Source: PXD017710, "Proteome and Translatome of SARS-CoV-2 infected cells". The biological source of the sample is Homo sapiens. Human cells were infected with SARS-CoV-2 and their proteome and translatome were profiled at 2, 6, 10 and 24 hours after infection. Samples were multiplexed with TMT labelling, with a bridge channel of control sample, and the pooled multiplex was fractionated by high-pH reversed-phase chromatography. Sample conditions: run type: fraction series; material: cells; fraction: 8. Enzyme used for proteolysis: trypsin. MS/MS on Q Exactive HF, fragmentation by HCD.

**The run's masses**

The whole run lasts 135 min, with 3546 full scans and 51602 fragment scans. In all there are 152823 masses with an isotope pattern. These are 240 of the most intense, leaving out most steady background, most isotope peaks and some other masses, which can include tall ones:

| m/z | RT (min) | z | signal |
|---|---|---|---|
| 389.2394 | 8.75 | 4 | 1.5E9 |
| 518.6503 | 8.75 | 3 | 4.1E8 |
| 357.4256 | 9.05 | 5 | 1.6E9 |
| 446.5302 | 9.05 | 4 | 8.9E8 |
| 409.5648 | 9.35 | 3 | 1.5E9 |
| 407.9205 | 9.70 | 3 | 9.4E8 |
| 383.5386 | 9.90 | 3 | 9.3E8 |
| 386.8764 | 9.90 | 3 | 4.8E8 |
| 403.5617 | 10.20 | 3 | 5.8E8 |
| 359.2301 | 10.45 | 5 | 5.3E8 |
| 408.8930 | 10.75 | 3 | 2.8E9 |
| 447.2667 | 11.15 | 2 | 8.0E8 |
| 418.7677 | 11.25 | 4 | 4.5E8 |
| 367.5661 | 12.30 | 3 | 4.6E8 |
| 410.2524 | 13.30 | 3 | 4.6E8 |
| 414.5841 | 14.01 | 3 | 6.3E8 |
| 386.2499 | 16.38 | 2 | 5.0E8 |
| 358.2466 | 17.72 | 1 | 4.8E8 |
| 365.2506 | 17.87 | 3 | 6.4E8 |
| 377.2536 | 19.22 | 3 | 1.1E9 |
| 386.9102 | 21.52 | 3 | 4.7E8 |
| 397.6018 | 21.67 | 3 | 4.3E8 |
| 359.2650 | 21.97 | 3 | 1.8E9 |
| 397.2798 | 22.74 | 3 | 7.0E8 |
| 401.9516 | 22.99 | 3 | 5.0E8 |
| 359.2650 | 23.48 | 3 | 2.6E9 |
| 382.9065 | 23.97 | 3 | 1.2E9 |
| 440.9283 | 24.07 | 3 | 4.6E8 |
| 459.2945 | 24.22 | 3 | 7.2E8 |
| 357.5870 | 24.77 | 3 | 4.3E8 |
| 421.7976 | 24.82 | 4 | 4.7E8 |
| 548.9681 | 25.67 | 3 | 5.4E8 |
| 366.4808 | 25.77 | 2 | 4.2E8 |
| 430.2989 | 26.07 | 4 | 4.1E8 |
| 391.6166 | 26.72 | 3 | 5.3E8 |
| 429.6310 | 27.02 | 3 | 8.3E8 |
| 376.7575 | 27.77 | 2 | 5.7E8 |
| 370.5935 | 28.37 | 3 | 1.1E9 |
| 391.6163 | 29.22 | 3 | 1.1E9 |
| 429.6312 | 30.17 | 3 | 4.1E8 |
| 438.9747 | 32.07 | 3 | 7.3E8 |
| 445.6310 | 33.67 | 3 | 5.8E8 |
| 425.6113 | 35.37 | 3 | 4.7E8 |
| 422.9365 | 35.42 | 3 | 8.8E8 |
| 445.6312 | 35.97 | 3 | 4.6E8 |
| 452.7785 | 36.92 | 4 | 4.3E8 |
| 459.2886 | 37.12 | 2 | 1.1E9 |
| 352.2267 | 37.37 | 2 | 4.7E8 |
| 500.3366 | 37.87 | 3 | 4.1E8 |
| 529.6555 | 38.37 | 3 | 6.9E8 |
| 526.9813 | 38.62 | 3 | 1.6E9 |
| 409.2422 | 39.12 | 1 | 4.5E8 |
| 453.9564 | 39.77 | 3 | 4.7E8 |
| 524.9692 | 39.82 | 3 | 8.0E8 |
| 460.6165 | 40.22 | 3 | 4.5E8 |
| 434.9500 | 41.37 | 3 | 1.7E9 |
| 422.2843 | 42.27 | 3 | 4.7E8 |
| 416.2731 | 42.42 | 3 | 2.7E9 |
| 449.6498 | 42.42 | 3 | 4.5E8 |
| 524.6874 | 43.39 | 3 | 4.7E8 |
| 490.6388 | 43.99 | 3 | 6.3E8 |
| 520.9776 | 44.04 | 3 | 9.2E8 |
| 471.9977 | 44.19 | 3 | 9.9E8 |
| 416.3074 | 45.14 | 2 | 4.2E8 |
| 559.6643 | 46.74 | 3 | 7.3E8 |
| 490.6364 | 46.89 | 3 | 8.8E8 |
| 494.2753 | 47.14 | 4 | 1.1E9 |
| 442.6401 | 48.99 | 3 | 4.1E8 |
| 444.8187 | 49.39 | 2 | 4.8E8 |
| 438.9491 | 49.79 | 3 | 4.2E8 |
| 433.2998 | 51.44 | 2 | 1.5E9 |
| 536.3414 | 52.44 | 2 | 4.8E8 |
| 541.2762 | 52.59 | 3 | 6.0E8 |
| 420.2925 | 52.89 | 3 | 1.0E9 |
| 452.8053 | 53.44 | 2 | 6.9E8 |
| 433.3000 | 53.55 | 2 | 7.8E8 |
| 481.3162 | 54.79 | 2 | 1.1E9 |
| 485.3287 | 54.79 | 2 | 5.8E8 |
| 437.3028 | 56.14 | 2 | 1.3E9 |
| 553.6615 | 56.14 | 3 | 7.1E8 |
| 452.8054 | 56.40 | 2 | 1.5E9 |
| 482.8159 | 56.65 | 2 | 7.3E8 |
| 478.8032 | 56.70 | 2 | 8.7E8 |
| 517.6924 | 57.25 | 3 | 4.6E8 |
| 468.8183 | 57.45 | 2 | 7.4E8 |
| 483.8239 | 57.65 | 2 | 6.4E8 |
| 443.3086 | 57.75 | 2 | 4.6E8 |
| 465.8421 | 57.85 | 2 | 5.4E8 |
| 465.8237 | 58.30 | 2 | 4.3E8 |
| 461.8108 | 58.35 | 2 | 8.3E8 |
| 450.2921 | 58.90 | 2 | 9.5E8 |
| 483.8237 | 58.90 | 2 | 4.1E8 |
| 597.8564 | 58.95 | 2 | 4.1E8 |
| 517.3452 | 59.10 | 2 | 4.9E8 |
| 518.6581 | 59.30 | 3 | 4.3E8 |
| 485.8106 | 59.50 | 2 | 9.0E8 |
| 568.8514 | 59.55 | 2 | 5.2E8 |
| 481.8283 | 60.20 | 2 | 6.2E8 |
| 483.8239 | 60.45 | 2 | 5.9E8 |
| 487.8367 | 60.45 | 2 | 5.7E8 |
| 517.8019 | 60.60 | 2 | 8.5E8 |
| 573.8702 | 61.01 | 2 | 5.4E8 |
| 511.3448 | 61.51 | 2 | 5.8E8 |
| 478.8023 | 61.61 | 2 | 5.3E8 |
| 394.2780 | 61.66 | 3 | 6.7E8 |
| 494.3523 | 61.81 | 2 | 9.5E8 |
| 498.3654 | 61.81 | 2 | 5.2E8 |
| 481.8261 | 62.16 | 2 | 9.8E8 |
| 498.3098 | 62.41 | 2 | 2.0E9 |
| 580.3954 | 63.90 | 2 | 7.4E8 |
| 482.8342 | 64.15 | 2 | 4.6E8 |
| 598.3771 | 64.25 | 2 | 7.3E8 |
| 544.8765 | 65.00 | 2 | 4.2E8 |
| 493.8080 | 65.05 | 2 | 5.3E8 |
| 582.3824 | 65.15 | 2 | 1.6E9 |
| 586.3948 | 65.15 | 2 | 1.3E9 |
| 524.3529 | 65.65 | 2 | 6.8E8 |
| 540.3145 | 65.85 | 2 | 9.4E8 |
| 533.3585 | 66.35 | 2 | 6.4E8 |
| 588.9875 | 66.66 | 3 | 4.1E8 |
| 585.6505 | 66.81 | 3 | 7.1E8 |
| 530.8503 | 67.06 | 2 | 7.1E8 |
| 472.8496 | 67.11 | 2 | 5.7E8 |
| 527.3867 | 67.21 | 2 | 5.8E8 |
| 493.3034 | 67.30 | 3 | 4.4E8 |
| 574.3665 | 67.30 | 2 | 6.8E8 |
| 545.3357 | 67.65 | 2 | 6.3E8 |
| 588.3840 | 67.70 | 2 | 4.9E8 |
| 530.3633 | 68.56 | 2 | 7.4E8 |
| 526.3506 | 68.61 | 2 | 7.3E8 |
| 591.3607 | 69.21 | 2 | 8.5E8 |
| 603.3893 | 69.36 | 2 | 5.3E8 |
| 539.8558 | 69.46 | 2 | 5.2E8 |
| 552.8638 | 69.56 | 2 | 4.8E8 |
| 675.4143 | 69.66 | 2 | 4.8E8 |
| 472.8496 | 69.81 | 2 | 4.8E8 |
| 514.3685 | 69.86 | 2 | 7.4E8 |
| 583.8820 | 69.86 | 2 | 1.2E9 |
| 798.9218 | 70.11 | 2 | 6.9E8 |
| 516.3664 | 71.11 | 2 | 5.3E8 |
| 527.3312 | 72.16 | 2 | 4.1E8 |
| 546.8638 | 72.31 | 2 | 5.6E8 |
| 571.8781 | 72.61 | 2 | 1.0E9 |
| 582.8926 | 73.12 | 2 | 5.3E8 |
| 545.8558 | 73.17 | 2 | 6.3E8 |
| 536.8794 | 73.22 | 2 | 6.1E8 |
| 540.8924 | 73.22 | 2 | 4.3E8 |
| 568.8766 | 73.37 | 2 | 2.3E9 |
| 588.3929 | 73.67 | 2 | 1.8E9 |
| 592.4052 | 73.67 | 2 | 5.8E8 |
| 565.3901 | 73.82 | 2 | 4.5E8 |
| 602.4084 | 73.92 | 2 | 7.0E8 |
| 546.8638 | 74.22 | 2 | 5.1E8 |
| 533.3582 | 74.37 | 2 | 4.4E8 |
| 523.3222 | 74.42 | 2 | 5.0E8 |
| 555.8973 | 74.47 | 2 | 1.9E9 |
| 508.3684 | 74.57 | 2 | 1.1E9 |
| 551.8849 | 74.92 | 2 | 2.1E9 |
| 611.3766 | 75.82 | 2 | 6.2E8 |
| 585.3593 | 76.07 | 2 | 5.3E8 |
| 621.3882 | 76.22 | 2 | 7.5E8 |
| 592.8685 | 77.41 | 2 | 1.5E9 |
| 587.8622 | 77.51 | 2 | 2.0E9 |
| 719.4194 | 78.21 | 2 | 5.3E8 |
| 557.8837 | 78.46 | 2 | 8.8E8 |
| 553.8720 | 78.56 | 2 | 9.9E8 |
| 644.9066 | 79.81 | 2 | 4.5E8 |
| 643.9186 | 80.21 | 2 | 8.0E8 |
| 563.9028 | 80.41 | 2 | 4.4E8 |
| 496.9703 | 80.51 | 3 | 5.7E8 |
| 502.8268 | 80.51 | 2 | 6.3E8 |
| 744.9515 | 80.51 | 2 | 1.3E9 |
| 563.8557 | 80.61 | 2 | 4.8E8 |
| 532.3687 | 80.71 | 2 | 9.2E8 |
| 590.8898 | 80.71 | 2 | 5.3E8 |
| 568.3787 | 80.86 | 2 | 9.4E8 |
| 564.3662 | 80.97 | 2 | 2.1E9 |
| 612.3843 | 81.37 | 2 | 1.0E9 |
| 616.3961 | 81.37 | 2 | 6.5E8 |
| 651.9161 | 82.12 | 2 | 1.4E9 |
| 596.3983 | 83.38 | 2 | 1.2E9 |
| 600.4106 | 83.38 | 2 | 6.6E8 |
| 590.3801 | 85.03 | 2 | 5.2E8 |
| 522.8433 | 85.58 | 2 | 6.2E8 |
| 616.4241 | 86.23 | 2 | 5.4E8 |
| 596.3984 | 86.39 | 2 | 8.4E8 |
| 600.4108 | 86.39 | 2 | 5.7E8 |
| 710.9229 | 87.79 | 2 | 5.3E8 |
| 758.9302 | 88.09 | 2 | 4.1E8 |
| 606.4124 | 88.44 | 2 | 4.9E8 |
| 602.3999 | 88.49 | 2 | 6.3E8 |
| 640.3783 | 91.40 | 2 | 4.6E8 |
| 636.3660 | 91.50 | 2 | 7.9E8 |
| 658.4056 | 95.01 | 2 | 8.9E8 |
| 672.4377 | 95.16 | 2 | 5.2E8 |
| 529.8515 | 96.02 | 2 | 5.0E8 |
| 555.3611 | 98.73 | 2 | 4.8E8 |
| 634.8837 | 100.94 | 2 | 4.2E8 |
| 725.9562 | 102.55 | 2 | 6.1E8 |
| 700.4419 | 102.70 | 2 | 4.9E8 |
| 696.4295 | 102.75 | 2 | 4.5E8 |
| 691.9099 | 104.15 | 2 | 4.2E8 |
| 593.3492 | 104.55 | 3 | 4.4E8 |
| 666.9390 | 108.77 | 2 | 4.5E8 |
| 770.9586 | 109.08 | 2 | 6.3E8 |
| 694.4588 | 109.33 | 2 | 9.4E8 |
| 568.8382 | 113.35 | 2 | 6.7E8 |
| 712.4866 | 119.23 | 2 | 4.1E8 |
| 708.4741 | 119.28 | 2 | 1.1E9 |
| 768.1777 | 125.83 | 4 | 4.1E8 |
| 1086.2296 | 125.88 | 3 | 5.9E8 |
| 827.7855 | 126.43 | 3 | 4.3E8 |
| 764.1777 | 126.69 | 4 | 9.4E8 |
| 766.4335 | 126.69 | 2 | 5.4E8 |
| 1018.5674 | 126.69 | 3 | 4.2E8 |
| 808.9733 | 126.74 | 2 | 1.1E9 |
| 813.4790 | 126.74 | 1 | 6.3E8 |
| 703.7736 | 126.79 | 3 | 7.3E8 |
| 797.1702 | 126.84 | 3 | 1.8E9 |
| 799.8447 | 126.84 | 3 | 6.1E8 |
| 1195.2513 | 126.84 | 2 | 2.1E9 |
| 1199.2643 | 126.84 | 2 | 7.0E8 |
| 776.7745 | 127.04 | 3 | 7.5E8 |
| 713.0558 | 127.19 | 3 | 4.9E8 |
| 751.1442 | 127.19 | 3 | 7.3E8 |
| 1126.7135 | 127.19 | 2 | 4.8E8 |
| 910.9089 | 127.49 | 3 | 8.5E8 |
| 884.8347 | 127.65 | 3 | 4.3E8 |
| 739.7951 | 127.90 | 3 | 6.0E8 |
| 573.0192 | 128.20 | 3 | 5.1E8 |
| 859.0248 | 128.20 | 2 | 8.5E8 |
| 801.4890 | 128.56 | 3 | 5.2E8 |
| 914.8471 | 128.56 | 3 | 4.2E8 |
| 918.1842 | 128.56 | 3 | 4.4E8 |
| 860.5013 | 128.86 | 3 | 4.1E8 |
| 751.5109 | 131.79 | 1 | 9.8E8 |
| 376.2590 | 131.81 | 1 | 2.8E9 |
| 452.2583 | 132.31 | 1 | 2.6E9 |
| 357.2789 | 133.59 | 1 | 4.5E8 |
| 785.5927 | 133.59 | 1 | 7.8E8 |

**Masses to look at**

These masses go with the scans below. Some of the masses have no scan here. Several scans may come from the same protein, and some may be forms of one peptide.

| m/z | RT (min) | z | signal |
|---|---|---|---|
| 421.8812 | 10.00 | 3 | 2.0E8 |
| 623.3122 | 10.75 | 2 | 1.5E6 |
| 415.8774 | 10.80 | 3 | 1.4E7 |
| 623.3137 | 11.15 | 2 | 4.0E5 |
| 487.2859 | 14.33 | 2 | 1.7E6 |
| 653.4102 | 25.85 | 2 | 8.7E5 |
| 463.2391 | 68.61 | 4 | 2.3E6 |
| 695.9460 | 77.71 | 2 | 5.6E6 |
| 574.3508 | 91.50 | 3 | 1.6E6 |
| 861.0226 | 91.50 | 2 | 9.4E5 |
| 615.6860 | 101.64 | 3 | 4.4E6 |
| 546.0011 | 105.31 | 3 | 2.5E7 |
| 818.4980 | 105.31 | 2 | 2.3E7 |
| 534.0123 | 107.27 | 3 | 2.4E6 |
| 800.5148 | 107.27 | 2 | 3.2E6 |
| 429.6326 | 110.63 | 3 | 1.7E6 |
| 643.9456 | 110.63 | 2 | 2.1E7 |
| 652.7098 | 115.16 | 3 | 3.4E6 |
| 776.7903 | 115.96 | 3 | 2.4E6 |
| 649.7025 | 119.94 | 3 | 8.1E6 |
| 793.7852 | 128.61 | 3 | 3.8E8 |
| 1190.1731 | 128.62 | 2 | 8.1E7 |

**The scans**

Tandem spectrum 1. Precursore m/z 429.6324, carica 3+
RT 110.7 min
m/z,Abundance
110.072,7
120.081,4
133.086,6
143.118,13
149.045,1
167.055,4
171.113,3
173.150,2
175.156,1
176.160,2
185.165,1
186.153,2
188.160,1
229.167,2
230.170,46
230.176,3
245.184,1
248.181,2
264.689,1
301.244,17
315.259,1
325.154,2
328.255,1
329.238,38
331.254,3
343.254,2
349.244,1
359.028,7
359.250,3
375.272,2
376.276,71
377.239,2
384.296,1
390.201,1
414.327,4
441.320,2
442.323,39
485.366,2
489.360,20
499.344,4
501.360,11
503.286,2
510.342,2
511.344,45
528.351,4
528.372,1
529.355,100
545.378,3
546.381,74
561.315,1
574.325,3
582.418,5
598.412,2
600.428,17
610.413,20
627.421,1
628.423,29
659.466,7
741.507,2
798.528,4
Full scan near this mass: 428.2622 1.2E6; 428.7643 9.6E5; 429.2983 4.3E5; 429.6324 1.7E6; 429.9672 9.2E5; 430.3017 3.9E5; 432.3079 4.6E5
Putative IDs: {"(tmt)-VLSVIGLK(tmt)": "confident, 99%"}
Annotated peaks: 376.276 -> y1 | 489.360 -> y2 | 245.184 -> y2++ | 546.381 -> y3 | 659.466 -> y4 | 329.238 -> b1 | 442.323 -> b2 | 529.355 -> b3 | 628.423 -> b4 | 741.507 -> b5 | 798.528 -> b6 | 359.250 -> y1-NH3 | 528.372 -> y3-H2O | 511.344 -> b3-H2O | 610.413 -> b4-H2O | 301.244 -> a1 | 414.327 -> a2 | 501.360 -> a3 | 600.428 -> a4 | 143.118 -> internal IG-CO | 171.113 -> internal IG | 230.170 -> cleaved tag

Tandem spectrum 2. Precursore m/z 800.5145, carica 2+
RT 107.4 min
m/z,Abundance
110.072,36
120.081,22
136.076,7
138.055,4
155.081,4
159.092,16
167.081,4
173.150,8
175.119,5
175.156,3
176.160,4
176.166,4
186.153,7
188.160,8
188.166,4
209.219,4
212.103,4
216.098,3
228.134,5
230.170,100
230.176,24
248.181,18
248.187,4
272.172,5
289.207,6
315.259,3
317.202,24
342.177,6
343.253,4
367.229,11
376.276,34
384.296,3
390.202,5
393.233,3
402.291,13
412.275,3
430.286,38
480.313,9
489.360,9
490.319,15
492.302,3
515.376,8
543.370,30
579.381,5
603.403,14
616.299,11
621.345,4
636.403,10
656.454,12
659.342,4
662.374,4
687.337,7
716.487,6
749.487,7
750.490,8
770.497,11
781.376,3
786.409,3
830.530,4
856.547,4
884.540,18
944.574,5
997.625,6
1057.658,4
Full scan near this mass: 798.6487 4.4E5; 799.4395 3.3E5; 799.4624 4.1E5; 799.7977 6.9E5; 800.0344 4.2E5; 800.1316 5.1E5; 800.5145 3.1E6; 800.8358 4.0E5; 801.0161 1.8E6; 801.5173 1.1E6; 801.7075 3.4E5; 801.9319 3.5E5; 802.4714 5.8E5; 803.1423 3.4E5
Putative IDs: {"(tmt)-SLILNNIINK(tmt)": "confident, 99%"}
Annotated peaks: 376.276 -> y1 | 490.319 -> y2 | 603.403 -> y3 | 716.487 -> y4 | 830.530 -> y5 | 944.574 -> y6 | 1057.658 -> y7 | 317.202 -> b1 | 430.286 -> b2 | 543.370 -> b3 | 656.454 -> b4 | 770.497 -> b5 | 884.540 -> b6 | 997.625 -> b7 | 412.275 -> b2-H2O | 289.207 -> a1 | 402.291 -> a2 | 515.376 -> a3 | 856.547 -> a6 | 342.177 -> internal LNN | 230.170 -> cleaved tag

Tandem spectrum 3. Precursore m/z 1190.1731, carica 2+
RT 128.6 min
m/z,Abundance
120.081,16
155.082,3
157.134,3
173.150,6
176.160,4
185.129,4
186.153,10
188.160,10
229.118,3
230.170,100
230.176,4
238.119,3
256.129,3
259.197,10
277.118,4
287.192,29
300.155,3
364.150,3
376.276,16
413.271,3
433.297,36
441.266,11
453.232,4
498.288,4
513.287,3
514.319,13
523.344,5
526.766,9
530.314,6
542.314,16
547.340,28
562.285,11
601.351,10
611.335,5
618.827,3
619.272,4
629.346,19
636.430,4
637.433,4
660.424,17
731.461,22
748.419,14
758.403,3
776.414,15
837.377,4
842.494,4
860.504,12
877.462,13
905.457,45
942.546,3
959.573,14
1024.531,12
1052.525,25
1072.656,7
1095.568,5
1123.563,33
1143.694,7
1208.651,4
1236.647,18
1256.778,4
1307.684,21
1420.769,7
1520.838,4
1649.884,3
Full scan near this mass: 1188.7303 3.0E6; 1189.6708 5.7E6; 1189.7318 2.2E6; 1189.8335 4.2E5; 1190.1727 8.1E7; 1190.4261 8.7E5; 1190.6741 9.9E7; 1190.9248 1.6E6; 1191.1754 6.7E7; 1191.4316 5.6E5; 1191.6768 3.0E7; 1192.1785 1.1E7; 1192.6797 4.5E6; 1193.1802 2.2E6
Putative IDs: {"(tmt)-GPGTSFEFALAIVEALNGK(tmt)": "confident, 99%"}
Annotated peaks: 376.276 -> y1 | 433.297 -> y2 | 547.340 -> y3 | 660.424 -> y4 | 731.461 -> y5 | 860.504 -> y6 | 959.573 -> y7 | 1072.656 -> y8 | 1143.694 -> y9 | 1256.778 -> y10 | 287.192 -> b1 | 441.266 -> b3 | 542.314 -> b4 | 629.346 -> b5 | 776.414 -> b6 | 905.457 -> b7 | 1052.525 -> b8 | 1123.563 -> b9 | 1236.647 -> b10 | 1307.684 -> b11 | 1420.769 -> b12 | 530.314 -> y3-NH3 | 842.494 -> y6-H2O | 942.546 -> y7-NH3 | 611.335 -> b5-H2O | 758.403 -> b6-H2O | 259.197 -> a1 | 413.271 -> a3 | 514.319 -> a4 | 601.351 -> a5 | 748.419 -> a6 | 877.462 -> a7 | 1024.531 -> a8 | 1095.568 -> a9 | 1208.651 -> a10 | 155.082 -> internal PG | 157.134 -> internal AL-CO | 185.129 -> internal AL | 229.118 -> internal VE | 238.119 -> internal PGT-H2O | 256.129 -> internal PGT | 277.118 -> internal FE | 300.155 -> internal VEA | 364.150 -> internal SFE | 619.272 -> internal PGTSFE | 120.081 -> imm F | 230.170 -> cleaved tag

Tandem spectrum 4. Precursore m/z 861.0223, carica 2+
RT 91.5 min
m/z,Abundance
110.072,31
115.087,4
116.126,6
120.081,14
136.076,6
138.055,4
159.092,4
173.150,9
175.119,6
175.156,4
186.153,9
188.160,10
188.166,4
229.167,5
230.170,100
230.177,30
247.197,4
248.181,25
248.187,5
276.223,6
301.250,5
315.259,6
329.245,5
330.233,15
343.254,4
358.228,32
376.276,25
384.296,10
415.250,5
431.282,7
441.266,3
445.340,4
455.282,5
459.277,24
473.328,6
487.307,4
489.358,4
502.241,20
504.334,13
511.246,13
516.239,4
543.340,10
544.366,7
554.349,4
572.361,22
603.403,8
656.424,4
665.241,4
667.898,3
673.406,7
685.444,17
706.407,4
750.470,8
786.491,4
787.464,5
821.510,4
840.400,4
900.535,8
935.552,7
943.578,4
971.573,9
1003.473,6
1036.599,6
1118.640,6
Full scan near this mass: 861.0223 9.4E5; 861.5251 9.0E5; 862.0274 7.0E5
Putative IDs: {"(tmt)-QTLLTNAFVQK(tmt)": "confident, 99%"}
Annotated peaks: 376.276 -> y1 | 504.334 -> y2 | 603.403 -> y3 | 750.470 -> y4 | 821.510 -> y5 | 935.552 -> y6 | 1036.599 -> y7 | 358.228 -> b1 | 459.277 -> b2 | 572.361 -> b3 | 685.444 -> b4 | 786.491 -> b5 | 900.535 -> b6 | 971.573 -> b7 | 1118.640 -> b8 | 487.307 -> y2-NH3 | 673.406 -> y10-H2O++ | 441.266 -> b2-H2O | 554.349 -> b3-H2O | 330.233 -> a1 | 431.282 -> a2 | 544.366 -> a3 | 943.578 -> a7 | 120.081 -> imm F | 230.170 -> cleaved tag

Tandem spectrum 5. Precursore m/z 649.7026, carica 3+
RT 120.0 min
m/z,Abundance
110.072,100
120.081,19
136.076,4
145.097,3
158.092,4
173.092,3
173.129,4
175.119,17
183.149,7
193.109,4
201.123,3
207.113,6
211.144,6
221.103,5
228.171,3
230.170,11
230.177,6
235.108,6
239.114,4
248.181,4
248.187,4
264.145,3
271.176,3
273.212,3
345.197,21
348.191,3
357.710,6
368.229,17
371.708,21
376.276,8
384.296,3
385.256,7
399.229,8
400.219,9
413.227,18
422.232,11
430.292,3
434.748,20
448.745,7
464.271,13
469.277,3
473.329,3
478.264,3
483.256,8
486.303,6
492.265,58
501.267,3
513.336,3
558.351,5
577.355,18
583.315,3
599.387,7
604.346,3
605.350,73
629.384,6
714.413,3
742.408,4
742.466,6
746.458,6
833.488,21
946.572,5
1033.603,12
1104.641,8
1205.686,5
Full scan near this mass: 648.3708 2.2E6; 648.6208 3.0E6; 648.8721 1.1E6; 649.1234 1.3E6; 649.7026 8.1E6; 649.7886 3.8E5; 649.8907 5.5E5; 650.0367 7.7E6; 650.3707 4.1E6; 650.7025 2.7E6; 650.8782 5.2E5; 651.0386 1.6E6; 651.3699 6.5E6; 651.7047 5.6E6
Putative IDs: {"(tmt)-DFIHTASISFLTPLR": "confident, 99%"}
Annotated peaks: 175.119 -> y1 | 385.256 -> y3 | 486.303 -> y4 | 599.387 -> y5 | 746.458 -> y6 | 833.488 -> y7 | 946.572 -> y8 | 1033.603 -> y9 | 1104.641 -> y10 | 1205.686 -> y11 | 345.197 -> b1 | 492.265 -> b2 | 605.350 -> b3 | 742.408 -> b4 | 371.708 -> b4++ | 422.232 -> b5++ | 501.267 -> b7++ | 158.092 -> y1-NH3 | 271.176 -> y2-NH3 | 368.229 -> y3-NH3 | 469.277 -> y4-NH3 | 413.227 -> b5-H2O++ | 448.745 -> b6-H2O++ | 464.271 -> a2 | 577.355 -> a3 | 714.413 -> a4 | 145.097 -> internal TA-CO | 173.092 -> internal TA | 173.129 -> internal SI-CO | 183.149 -> internal PL-CO | 201.123 -> internal SI | 207.113 -> internal SF-CO | 211.144 -> internal PL | 221.103 -> internal HT-H2O | 235.108 -> internal SF | 239.114 -> internal HT | 348.191 -> internal ISF | 110.072 -> imm H | 120.081 -> imm F | 230.170 -> cleaved tag

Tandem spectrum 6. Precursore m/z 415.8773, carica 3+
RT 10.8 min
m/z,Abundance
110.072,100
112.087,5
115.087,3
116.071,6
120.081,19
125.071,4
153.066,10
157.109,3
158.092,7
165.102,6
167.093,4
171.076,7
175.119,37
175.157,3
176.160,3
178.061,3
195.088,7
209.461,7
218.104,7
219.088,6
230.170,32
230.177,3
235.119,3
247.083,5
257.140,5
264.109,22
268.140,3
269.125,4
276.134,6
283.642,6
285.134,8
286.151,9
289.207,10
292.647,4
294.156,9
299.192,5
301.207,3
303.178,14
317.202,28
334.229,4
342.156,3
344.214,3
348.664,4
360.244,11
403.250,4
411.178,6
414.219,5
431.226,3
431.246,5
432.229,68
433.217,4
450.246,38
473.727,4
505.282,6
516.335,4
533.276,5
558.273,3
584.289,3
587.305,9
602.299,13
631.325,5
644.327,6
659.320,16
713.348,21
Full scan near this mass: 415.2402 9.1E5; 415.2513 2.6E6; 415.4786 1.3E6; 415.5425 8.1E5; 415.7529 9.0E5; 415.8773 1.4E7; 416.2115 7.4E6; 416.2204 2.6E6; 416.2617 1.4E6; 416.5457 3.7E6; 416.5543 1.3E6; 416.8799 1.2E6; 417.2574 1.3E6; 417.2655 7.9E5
Putative IDs: {"(tmt)-SDTS(-h2o)GHFQR": "probable, 90%"}
Annotated peaks: 175.119 -> y1 | 303.178 -> y2 | 450.246 -> y3 | 587.305 -> y4 | 294.156 -> y4++ | 644.327 -> y5 | 713.348 -> y6 | 317.202 -> b1 | 432.229 -> b2 | 533.276 -> b3 | 602.299 -> b4 | 659.320 -> b5 | 157.109 -> y1-H2O | 158.092 -> y1-NH3 | 286.151 -> y2-NH3 | 433.217 -> y3-NH3 | 348.664 -> y6-NH3++ | 414.219 -> b2-H2O | 584.289 -> b4-H2O | 289.207 -> a1 | 505.282 -> a3 | 631.325 -> a5 | 153.066 -> internal TS(-h2o)-H2O | 167.093 -> internal GH-CO | 171.076 -> internal TS(-h2o) | 195.088 -> internal GH | 257.140 -> internal HF-CO | 264.109 -> internal S(-h2o)GH | 276.134 -> internal FQ | 285.134 -> internal HF | 342.156 -> internal GHF | 411.178 -> internal S(-h2o)GHF | 110.072 -> imm H | 112.087 -> imm R-NH3 | 120.081 -> imm F | 230.170 -> cleaved tag

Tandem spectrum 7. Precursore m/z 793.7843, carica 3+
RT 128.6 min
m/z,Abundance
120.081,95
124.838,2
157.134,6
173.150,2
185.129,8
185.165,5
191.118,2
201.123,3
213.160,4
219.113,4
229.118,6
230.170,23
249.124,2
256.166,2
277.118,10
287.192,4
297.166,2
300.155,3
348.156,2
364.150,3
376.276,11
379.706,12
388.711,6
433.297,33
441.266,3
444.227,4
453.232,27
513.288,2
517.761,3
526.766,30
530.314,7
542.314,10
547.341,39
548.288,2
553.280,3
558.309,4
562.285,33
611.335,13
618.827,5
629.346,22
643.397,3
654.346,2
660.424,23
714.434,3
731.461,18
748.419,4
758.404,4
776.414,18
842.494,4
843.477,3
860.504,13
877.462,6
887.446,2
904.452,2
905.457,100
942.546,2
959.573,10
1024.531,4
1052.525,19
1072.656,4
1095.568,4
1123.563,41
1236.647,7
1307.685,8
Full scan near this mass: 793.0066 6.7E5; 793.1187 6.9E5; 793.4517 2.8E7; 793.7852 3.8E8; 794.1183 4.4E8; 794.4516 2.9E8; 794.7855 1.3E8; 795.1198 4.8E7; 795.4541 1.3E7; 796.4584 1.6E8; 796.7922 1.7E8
The same neutral mass as scan 3, in a different charge state and at about the same time. The peaks in common include scan 3's y1, y2, y3, y4, y5, y6, y7 and y8.
Putative IDs: {"(tmt)-GPGTSFEFALAIVEALNGK(tmt)": "confident, 99%"}
Annotated peaks: 376.276 -> y1 | 433.297 -> y2 | 547.341 -> y3 | 660.424 -> y4 | 731.461 -> y5 | 860.504 -> y6 | 959.573 -> y7 | 1072.656 -> y8 | 287.192 -> b1 | 441.266 -> b3 | 542.314 -> b4 | 629.346 -> b5 | 776.414 -> b6 | 905.457 -> b7 | 1052.525 -> b8 | 1123.563 -> b9 | 1236.647 -> b10 | 1307.685 -> b11 | 530.314 -> y3-NH3 | 643.397 -> y4-NH3 | 714.434 -> y5-NH3 | 842.494 -> y6-H2O | 843.477 -> y6-NH3 | 942.546 -> y7-NH3 | 611.335 -> b5-H2O | 758.404 -> b6-H2O | 887.446 -> b7-H2O | 748.419 -> a6 | 877.462 -> a7 | 1024.531 -> a8 | 1095.568 -> a9 | 157.134 -> internal AL-CO | 185.129 -> internal AL | 185.165 -> internal IV-CO | 191.118 -> internal FA-CO | 201.123 -> internal VE-CO | 213.160 -> internal IV | 219.113 -> internal FA | 229.118 -> internal VE | 249.124 -> internal FE-CO | 256.166 -> internal ALA | 277.118 -> internal FE | 300.155 -> internal VEA | 348.156 -> internal EFA | 364.150 -> internal SFE | 120.081 -> imm F | 230.170 -> cleaved tag

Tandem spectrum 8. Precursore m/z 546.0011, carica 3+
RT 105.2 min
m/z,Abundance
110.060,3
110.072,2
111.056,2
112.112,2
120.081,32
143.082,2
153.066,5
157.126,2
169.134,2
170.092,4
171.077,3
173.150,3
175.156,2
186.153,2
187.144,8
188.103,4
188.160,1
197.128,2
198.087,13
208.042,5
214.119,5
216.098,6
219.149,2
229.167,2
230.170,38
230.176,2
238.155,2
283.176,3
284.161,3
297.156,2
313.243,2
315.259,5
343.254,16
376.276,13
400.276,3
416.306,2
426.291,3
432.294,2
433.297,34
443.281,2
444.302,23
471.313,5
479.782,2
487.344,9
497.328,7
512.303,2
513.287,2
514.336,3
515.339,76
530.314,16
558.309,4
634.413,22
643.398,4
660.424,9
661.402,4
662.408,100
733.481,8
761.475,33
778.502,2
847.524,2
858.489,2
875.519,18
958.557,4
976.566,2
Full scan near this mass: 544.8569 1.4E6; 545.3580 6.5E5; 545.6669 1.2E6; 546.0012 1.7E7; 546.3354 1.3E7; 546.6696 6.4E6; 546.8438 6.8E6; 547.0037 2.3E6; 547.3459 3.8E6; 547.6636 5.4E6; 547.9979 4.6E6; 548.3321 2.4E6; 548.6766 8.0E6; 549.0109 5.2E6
Putative IDs: {"(tmt)-LTAFVNTLNGK(tmt)": "confident, 99%"}
Annotated peaks: 376.276 -> y1 | 433.297 -> y2 | 660.424 -> y4 | 343.254 -> b1 | 444.302 -> b2 | 515.339 -> b3 | 662.408 -> b4 | 761.475 -> b5 | 875.519 -> b6 | 976.566 -> b7 | 530.314 -> y3-NH3 | 643.398 -> y4-NH3 | 426.291 -> b2-H2O | 497.328 -> b3-H2O | 858.489 -> b6-NH3 | 958.557 -> b7-H2O | 315.259 -> a1 | 416.306 -> a2 | 487.344 -> a3 | 634.413 -> a4 | 733.481 -> a5 | 847.524 -> a6 | 188.103 -> internal NT-CO | 198.087 -> internal NT-H2O | 214.119 -> internal VN | 216.098 -> internal NT | 120.081 -> imm F | 230.170 -> cleaved tag

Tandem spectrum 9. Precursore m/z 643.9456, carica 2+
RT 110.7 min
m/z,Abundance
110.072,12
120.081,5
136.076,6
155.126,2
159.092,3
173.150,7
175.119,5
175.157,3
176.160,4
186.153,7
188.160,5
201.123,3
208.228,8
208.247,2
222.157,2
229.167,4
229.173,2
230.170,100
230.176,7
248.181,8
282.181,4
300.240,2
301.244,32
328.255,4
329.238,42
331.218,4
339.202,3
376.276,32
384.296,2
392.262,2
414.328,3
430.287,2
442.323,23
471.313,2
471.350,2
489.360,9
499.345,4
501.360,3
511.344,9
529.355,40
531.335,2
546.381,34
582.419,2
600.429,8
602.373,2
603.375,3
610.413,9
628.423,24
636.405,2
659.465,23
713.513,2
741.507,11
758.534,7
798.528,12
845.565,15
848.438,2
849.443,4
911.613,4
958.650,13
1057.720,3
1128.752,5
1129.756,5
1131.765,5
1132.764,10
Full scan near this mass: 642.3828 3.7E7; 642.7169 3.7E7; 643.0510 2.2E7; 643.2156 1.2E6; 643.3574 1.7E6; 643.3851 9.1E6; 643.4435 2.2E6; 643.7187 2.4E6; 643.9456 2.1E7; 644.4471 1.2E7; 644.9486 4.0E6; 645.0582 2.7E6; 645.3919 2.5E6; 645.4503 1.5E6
The same neutral mass as scan 1, in a different charge state and at about the same time. Recurring here: scan 1's b3, b4, b5, b6, y1, y2, y3 and y4.
Putative IDs: {"(tmt)-VLSVIGLK(tmt)": "confident, 99%"}
Annotated peaks: 376.276 -> y1 | 489.360 -> y2 | 546.381 -> y3 | 659.465 -> y4 | 758.534 -> y5 | 845.565 -> y6 | 958.650 -> y7 | 329.238 -> b1 | 442.323 -> b2 | 529.355 -> b3 | 628.423 -> b4 | 741.507 -> b5 | 798.528 -> b6 | 911.613 -> b7 | 471.350 -> y2-H2O | 471.313 -> y7-NH3++ | 511.344 -> b3-H2O | 610.413 -> b4-H2O | 301.244 -> a1 | 414.328 -> a2 | 501.360 -> a3 | 600.429 -> a4 | 713.513 -> a5 | 201.123 -> internal LS | 230.170 -> cleaved tag

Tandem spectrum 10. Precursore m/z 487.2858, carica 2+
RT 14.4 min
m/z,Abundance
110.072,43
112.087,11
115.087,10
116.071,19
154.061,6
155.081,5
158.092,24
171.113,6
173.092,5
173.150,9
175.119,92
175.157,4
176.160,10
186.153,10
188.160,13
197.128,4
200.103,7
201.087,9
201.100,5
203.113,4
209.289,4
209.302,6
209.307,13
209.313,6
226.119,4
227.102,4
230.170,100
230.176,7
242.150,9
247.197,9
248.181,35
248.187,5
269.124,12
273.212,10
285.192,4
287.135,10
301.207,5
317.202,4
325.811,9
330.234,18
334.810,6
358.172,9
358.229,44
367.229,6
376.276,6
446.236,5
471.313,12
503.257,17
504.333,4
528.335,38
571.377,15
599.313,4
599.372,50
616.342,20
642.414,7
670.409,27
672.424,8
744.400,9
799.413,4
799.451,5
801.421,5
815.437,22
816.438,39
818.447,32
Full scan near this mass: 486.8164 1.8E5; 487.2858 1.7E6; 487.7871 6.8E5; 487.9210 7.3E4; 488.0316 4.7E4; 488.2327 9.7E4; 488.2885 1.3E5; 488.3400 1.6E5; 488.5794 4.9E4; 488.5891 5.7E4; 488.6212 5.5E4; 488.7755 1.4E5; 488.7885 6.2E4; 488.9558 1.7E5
Putative IDs: {"(tmt)-QLGAAER": "confident, 99%"}
Annotated peaks: 175.119 -> y1 | 446.236 -> y4 | 503.257 -> y5 | 616.342 -> y6 | 358.229 -> b1 | 471.313 -> b2 | 528.335 -> b3 | 599.372 -> b4 | 670.409 -> b5 | 799.451 -> b6 | 158.092 -> y1-NH3 | 287.135 -> y2-NH3 | 358.172 -> y3-NH3 | 599.313 -> y6-NH3 | 330.234 -> a1 | 571.377 -> a4 | 642.414 -> a5 | 200.103 -> internal GAA | 242.150 -> internal LGA | 112.087 -> imm R-NH3 | 230.170 -> cleaved tag

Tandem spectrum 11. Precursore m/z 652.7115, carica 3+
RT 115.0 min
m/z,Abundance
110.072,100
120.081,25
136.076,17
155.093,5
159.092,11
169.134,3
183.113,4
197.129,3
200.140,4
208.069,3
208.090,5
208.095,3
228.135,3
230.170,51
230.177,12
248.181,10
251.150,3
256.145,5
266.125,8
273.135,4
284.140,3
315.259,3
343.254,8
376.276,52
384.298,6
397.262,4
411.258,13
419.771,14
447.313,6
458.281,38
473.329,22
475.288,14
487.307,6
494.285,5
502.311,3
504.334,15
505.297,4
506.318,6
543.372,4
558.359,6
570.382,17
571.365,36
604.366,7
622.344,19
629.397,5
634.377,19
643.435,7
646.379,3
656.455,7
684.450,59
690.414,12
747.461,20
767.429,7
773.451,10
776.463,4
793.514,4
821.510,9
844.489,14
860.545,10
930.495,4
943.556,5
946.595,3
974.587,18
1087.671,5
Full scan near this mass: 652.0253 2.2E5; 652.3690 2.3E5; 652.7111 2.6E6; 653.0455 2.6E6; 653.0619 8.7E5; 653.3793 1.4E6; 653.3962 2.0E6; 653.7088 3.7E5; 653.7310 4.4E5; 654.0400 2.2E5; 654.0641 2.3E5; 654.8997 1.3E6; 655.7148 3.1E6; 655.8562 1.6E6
Putative IDs: {"(tmt)-LDILHQVAM(ox)WQK(tmt)": "confident, 99%"}
Annotated peaks: 376.276 -> y1 | 504.334 -> y2 | 690.414 -> y3 | 343.254 -> b1 | 458.281 -> b2 | 571.365 -> b3 | 684.450 -> b4 | 821.510 -> b5 | 411.258 -> b5++ | 475.288 -> b6++ | 487.307 -> y2-NH3 | 773.451 -> y4-CH4SO | 844.489 -> y5-CH4SO | 943.556 -> y6-CH4SO | 315.259 -> a1 | 543.372 -> a3 | 656.455 -> a4 | 793.514 -> a5 | 200.140 -> internal QV-CO | 228.135 -> internal QV | 251.150 -> internal LH | 266.125 -> internal HQ | 110.072 -> imm H | 159.092 -> imm W | 230.170 -> cleaved tag

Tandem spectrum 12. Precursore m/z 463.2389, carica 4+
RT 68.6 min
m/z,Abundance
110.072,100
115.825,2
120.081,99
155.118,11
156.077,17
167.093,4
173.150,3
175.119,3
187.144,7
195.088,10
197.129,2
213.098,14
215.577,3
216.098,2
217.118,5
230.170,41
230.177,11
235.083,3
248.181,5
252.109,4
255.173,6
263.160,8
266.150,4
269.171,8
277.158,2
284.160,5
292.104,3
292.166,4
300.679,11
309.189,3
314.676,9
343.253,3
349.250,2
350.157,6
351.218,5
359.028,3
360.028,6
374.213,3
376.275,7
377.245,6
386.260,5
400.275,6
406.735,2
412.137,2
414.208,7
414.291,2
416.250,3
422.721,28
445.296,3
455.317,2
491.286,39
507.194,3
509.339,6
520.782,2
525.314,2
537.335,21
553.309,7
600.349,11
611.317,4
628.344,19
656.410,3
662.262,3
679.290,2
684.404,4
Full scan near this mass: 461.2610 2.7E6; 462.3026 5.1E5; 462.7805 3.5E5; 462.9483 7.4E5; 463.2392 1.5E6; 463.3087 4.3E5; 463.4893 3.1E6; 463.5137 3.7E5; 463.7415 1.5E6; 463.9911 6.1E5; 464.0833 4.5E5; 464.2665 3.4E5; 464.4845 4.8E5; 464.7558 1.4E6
Putative IDs: unknown

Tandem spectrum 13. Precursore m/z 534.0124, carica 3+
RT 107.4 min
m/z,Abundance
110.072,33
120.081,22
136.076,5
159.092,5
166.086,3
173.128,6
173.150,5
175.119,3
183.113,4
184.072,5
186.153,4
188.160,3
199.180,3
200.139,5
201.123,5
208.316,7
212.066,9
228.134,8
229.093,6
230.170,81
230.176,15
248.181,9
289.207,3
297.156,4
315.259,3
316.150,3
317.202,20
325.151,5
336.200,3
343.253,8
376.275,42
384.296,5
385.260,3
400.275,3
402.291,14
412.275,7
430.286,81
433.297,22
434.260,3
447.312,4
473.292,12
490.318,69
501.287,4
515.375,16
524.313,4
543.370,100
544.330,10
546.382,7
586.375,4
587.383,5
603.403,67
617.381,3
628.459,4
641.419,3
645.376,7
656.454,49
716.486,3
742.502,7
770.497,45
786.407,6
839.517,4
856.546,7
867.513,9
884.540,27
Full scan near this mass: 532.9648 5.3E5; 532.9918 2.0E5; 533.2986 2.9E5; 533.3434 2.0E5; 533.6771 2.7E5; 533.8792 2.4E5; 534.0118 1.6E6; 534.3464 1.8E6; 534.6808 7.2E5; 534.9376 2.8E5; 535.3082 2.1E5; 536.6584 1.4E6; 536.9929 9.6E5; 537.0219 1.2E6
Same neutral mass as scan 2, at another charge and at about the same time. Recurring here: that scan's b3, b4, b5, b6, y1, y2, y3 and y4.
Putative IDs: {"(tmt)-SLILNNIINK(tmt)": "confident, 99%"}
Annotated peaks: 376.275 -> y1 | 490.318 -> y2 | 603.403 -> y3 | 716.486 -> y4 | 317.202 -> b1 | 430.286 -> b2 | 543.370 -> b3 | 656.454 -> b4 | 770.497 -> b5 | 884.540 -> b6 | 473.292 -> y2-NH3 | 586.375 -> y3-NH3 | 412.275 -> b2-H2O | 867.513 -> b6-NH3 | 289.207 -> a1 | 402.291 -> a2 | 515.375 -> a3 | 628.459 -> a4 | 742.502 -> a5 | 856.546 -> a6 | 200.139 -> internal LN-CO | 228.134 -> internal LN | 229.093 -> internal NN | 230.170 -> cleaved tag

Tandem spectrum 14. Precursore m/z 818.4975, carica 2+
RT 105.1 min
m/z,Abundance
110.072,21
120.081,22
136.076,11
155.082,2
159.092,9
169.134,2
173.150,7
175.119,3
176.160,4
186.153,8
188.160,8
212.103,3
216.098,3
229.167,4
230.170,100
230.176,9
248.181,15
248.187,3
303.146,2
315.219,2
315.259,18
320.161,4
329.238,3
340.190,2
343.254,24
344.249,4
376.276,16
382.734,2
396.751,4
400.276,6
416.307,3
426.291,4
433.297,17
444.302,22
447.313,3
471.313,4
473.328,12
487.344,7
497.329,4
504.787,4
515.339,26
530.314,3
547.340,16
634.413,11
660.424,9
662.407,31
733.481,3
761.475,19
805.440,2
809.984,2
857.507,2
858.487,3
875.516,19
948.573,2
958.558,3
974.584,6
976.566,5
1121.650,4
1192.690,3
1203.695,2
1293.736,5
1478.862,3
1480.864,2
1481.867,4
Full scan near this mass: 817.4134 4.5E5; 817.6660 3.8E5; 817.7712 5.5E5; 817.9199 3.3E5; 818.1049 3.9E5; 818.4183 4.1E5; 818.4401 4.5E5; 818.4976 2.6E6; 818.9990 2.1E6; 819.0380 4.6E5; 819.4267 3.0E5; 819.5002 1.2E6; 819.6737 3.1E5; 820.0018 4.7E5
The same neutral mass as scan 8, in a different charge state and at about the same time. Shared peaks include that scan's b3, b4, b5, b6, b7, y1, y2 and y4.
Putative IDs: {"(tmt)-LTAFVNTLNGK(tmt)": "confident, 99%"}
Annotated peaks: 376.276 -> y1 | 433.297 -> y2 | 547.340 -> y3 | 660.424 -> y4 | 974.584 -> y7 | 1121.650 -> y8 | 1192.690 -> y9 | 1293.736 -> y10 | 343.254 -> b1 | 444.302 -> b2 | 515.339 -> b3 | 662.407 -> b4 | 761.475 -> b5 | 875.516 -> b6 | 976.566 -> b7 | 1203.695 -> b9 | 530.314 -> y3-NH3 | 426.291 -> b2-H2O | 497.329 -> b3-H2O | 857.507 -> b6-H2O | 858.487 -> b6-NH3 | 958.558 -> b7-H2O | 315.259 -> a1 | 416.307 -> a2 | 487.344 -> a3 | 634.413 -> a4 | 733.481 -> a5 | 948.573 -> a7 | 809.984 -> precursor-NH3++ | 216.098 -> internal NT | 320.161 -> internal TAF | 120.081 -> imm F | 230.170 -> cleaved tag

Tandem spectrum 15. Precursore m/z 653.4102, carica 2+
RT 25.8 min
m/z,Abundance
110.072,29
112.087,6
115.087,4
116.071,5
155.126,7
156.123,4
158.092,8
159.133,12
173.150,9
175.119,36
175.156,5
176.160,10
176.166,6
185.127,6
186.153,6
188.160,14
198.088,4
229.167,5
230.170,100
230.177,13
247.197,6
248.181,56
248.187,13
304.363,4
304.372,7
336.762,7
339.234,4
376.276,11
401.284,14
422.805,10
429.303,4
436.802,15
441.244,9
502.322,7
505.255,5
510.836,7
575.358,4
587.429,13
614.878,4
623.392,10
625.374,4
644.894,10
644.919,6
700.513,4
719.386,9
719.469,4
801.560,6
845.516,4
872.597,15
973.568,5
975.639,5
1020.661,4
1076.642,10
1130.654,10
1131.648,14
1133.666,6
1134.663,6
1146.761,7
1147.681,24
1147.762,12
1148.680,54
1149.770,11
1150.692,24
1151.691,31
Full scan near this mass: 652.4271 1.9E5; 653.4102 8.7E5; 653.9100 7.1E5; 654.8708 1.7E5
Putative IDs: {"(tmt)-K(tmt)LTAMQR": "confident, 98%"}
Annotated peaks: 175.119 -> y1 | 505.255 -> y4 | 719.386 -> y6 | 587.429 -> b1 | 700.513 -> b2 | 801.560 -> b3 | 872.597 -> b4 | 436.802 -> b4++ | 502.322 -> b5++ | 158.092 -> y1-NH3 | 644.894 -> precursor-NH3++ | 112.087 -> imm R-NH3 | 230.170 -> cleaved tag

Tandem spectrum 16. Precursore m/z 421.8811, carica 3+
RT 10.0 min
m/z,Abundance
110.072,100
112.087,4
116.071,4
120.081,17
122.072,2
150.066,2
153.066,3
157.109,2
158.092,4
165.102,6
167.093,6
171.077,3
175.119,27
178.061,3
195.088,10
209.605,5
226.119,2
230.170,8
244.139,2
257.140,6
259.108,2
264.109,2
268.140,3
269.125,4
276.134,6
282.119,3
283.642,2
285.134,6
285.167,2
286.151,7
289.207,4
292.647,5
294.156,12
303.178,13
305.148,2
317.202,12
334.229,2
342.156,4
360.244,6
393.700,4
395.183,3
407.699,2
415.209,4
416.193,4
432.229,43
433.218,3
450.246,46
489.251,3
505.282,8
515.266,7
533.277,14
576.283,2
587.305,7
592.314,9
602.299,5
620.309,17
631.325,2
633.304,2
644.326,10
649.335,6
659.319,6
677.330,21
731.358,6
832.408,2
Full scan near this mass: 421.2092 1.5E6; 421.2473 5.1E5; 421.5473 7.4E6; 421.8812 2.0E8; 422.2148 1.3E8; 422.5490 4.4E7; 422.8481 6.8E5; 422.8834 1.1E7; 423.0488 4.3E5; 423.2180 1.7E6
Compared with scan 6, this peptide measures about 18.01 Da heavier. Recurring here: that scan's b2, b3, y1, y2, y3, y4, y4++ and y5. Shifted by that mass: scan 6's b4 to 620.309, b5 to 677.330, y6 to 731.358.
Putative IDs: {"(tmt)-SDTSGHFQR": "confident, 99%"}
Annotated peaks: 175.119 -> y1 | 303.178 -> y2 | 450.246 -> y3 | 587.305 -> y4 | 294.156 -> y4++ | 644.326 -> y5 | 731.358 -> y6 | 832.408 -> y7 | 317.202 -> b1 | 432.229 -> b2 | 533.277 -> b3 | 620.309 -> b4 | 677.330 -> b5 | 407.699 -> b6++ | 157.109 -> y1-H2O | 158.092 -> y1-NH3 | 285.167 -> y2-H2O | 286.151 -> y2-NH3 | 433.218 -> y3-NH3 | 515.266 -> b3-H2O | 602.299 -> b4-H2O | 659.319 -> b5-H2O | 289.207 -> a1 | 505.282 -> a3 | 592.314 -> a4 | 649.335 -> a5 | 167.093 -> internal GH-CO | 195.088 -> internal GH | 257.140 -> internal HF-CO | 264.109 -> internal SGH-H2O | 276.134 -> internal FQ | 282.119 -> internal SGH | 285.134 -> internal HF | 342.156 -> internal GHF | 110.072 -> imm H | 112.087 -> imm R-NH3 | 120.081 -> imm F | 230.170 -> cleaved tag

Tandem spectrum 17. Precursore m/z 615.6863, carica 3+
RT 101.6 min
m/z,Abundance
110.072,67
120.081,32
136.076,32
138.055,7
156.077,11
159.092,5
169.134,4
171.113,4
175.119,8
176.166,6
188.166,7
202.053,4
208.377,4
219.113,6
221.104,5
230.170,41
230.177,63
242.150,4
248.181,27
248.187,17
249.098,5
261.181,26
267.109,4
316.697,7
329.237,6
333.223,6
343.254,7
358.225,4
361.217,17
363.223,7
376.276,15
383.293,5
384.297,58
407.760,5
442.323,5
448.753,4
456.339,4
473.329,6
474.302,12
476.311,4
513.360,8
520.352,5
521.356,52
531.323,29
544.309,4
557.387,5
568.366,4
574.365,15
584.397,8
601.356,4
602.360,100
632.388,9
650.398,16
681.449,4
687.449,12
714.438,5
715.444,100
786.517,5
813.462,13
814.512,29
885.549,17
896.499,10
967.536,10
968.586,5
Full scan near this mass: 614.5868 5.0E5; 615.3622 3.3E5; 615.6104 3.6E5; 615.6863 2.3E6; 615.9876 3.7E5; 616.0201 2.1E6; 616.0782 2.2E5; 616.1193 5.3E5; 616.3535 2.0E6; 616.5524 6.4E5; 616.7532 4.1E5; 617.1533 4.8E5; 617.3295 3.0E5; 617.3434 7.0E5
Putative IDs: no reliable match

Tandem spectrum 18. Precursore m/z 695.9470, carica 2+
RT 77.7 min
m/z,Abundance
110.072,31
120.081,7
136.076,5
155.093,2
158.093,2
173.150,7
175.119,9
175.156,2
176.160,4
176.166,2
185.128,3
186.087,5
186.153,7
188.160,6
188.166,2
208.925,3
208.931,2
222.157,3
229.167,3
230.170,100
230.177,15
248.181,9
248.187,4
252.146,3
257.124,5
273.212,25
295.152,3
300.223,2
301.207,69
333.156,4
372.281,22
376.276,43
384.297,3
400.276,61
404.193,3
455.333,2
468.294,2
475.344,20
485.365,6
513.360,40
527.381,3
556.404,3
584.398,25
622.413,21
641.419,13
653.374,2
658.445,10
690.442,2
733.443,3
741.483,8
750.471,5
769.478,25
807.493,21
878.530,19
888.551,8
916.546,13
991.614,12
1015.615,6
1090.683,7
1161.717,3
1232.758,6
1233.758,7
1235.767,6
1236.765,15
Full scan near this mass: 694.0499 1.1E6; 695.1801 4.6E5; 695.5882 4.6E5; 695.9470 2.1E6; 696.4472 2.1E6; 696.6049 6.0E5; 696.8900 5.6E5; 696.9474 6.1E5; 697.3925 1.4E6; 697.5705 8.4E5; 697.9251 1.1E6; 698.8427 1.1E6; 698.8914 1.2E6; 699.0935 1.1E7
Putative IDs: {"(tmt)-AVLAGQFVK(tmt)": "confident, 99%"}
Annotated peaks: 376.276 -> y1 | 475.344 -> y2 | 622.413 -> y3 | 750.471 -> y4 | 807.493 -> y5 | 878.530 -> y6 | 991.614 -> y7 | 1090.683 -> y8 | 301.207 -> b1 | 400.276 -> b2 | 513.360 -> b3 | 584.398 -> b4 | 641.419 -> b5 | 769.478 -> b6 | 916.546 -> b7 | 1015.615 -> b8 | 733.443 -> y4-NH3 | 273.212 -> a1 | 372.281 -> a2 | 485.365 -> a3 | 556.404 -> a4 | 741.483 -> a6 | 888.551 -> a7 | 158.093 -> internal GQ-CO | 185.128 -> internal LA | 186.087 -> internal GQ | 257.124 -> internal AGQ | 333.156 -> internal GQF | 404.193 -> internal AGQF | 120.081 -> imm F | 230.170 -> cleaved tag

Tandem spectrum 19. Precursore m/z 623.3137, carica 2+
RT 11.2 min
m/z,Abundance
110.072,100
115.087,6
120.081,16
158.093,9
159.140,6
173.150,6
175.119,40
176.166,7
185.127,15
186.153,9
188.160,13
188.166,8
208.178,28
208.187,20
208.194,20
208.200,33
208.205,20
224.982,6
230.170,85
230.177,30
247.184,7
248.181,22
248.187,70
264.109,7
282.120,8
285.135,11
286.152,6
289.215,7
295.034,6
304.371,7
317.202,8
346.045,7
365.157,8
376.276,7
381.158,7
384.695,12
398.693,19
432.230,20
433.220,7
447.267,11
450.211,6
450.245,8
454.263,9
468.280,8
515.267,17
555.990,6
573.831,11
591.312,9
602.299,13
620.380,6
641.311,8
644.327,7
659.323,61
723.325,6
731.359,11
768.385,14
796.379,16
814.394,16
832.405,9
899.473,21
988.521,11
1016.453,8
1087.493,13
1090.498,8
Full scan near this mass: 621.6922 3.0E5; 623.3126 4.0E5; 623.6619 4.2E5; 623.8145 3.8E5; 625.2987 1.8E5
The same neutral mass as scan 6, in a different charge state and at about the same time. A modification may sit on another residue here, which would move the fragments between the two sites. Shared peaks include that scan's b1, b2, b4, b5, y1, y3 and y5.
Putative IDs: {"(tmt)-SDT(-h2o)SGHFQR": "probable, 85%"}
Annotated peaks: 175.119 -> y1 | 450.245 -> y3 | 644.327 -> y5 | 731.359 -> y6 | 814.394 -> y7 | 317.202 -> b1 | 432.230 -> b2 | 515.267 -> b3 | 602.299 -> b4 | 659.323 -> b5 | 796.379 -> b6 | 398.693 -> b6++ | 158.093 -> y1-NH3 | 286.152 -> y2-NH3 | 433.220 -> y3-NH3 | 641.311 -> b5-H2O | 768.385 -> a6 | 264.109 -> internal SGH-H2O | 282.120 -> internal SGH | 365.157 -> internal T(-h2o)SGH | 110.072 -> imm H | 120.081 -> imm F | 230.170 -> cleaved tag

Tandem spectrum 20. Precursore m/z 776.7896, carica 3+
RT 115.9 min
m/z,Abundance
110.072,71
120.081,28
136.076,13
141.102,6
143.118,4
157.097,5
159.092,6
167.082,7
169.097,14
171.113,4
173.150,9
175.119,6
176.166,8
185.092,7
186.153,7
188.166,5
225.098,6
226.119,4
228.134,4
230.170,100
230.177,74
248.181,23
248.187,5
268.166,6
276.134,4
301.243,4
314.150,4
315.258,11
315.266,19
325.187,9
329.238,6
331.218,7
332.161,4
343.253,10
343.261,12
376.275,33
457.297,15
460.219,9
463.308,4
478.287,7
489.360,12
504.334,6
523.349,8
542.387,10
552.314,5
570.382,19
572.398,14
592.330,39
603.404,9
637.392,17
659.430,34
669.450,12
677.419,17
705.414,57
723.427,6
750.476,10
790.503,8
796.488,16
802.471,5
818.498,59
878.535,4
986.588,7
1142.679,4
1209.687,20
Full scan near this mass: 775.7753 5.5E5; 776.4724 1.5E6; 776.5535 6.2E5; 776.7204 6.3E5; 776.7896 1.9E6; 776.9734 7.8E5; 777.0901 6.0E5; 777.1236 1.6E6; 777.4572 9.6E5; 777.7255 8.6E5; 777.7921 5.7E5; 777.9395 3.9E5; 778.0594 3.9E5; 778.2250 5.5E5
Putative IDs: {"(tmt)-TFNLIPAVGLNVHSM(ox)LK(tmt)": "confident, 99%"}
Annotated peaks: 376.275 -> y1 | 489.360 -> y2 | 723.427 -> y4 | 331.218 -> b1 | 478.287 -> b2 | 592.330 -> b3 | 705.414 -> b4 | 818.498 -> b5 | 986.588 -> b7 | 1142.679 -> b9 | 572.398 -> y3-CH4SO | 659.430 -> y4-CH4SO | 796.488 -> y5-CH4SO | 677.419 -> a4 | 790.503 -> a5 | 228.134 -> internal AVG | 268.166 -> internal PAV | 325.187 -> internal PAVG | 552.314 -> internal PAVGLN | 110.072 -> imm H | 120.081 -> imm F | 230.170 -> cleaved tag

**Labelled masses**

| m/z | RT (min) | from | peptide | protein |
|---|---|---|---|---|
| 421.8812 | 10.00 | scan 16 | (tmt)-SDTSGHFQR | ANXA11 |
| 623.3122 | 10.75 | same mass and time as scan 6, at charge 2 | (tmt)-SDTS(-h2o)GHFQR | ANXA11 |
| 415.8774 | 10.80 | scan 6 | (tmt)-SDTS(-h2o)GHFQR | ANXA11 |
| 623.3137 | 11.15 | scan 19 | (tmt)-SDT(-h2o)SGHFQR | ANXA11 |
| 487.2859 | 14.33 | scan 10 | (tmt)-QLGAAER | SH3GLB2 |
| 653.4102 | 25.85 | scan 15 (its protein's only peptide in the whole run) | (tmt)-K(tmt)LTAMQR | MICU1 (rests on one peptide) |
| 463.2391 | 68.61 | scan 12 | not assigned | - |
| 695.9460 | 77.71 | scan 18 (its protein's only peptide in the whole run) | (tmt)-AVLAGQFVK(tmt) | MALT1 (rests on one peptide) |
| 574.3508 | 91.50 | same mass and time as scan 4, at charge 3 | (tmt)-QTLLTNAFVQK(tmt) | KNTC1 |
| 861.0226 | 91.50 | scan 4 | (tmt)-QTLLTNAFVQK(tmt) | KNTC1 |
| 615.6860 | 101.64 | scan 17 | not assigned | - |
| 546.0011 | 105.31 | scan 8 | (tmt)-LTAFVNTLNGK(tmt) | PIPSL (or a close relative) |
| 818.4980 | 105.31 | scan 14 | (tmt)-LTAFVNTLNGK(tmt) | PIPSL (or a close relative) |
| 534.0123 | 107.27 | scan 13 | (tmt)-SLILNNIINK(tmt) | KNTC1 |
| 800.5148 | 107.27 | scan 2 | (tmt)-SLILNNIINK(tmt) | KNTC1 |
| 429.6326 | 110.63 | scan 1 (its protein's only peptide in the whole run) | (tmt)-VLSVIGLK(tmt) | ALG8 (rests on one peptide) |
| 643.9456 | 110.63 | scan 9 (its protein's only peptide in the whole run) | (tmt)-VLSVIGLK(tmt) | ALG8 (rests on one peptide) |
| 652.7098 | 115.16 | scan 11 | (tmt)-LDILHQVAM(ox)WQK(tmt) | MRPL4 |
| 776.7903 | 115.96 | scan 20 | (tmt)-TFNLIPAVGLNVHSM(ox)LK(tmt) | MRPL4 |
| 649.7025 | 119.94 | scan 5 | (tmt)-DFIHTASISFLTPLR | SH3GLB2 |
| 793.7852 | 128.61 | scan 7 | (tmt)-GPGTSFEFALAIVEALNGK(tmt) | PARK7 |
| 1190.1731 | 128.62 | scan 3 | (tmt)-GPGTSFEFALAIVEALNGK(tmt) | PARK7 |

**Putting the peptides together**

- Scans 2, 4 and 13: 2 peptides of Kinetochore-associated protein 1 (KNTC1, P50748). These scans cover residues 117-127 and 2126-2135 of its 2209 residues.
- Scans 5 and 10: 2 peptides of Endophilin-B2 (SH3GLB2, Q9NR46). These scans cover residues 124-145 of its 395 residues.
- Scans 11 and 20: 2 peptides of Large ribosomal subunit protein uL4m (MRPL4, Q9BYD3). These scans cover residues 93-104 and 239-255 of its 311 residues.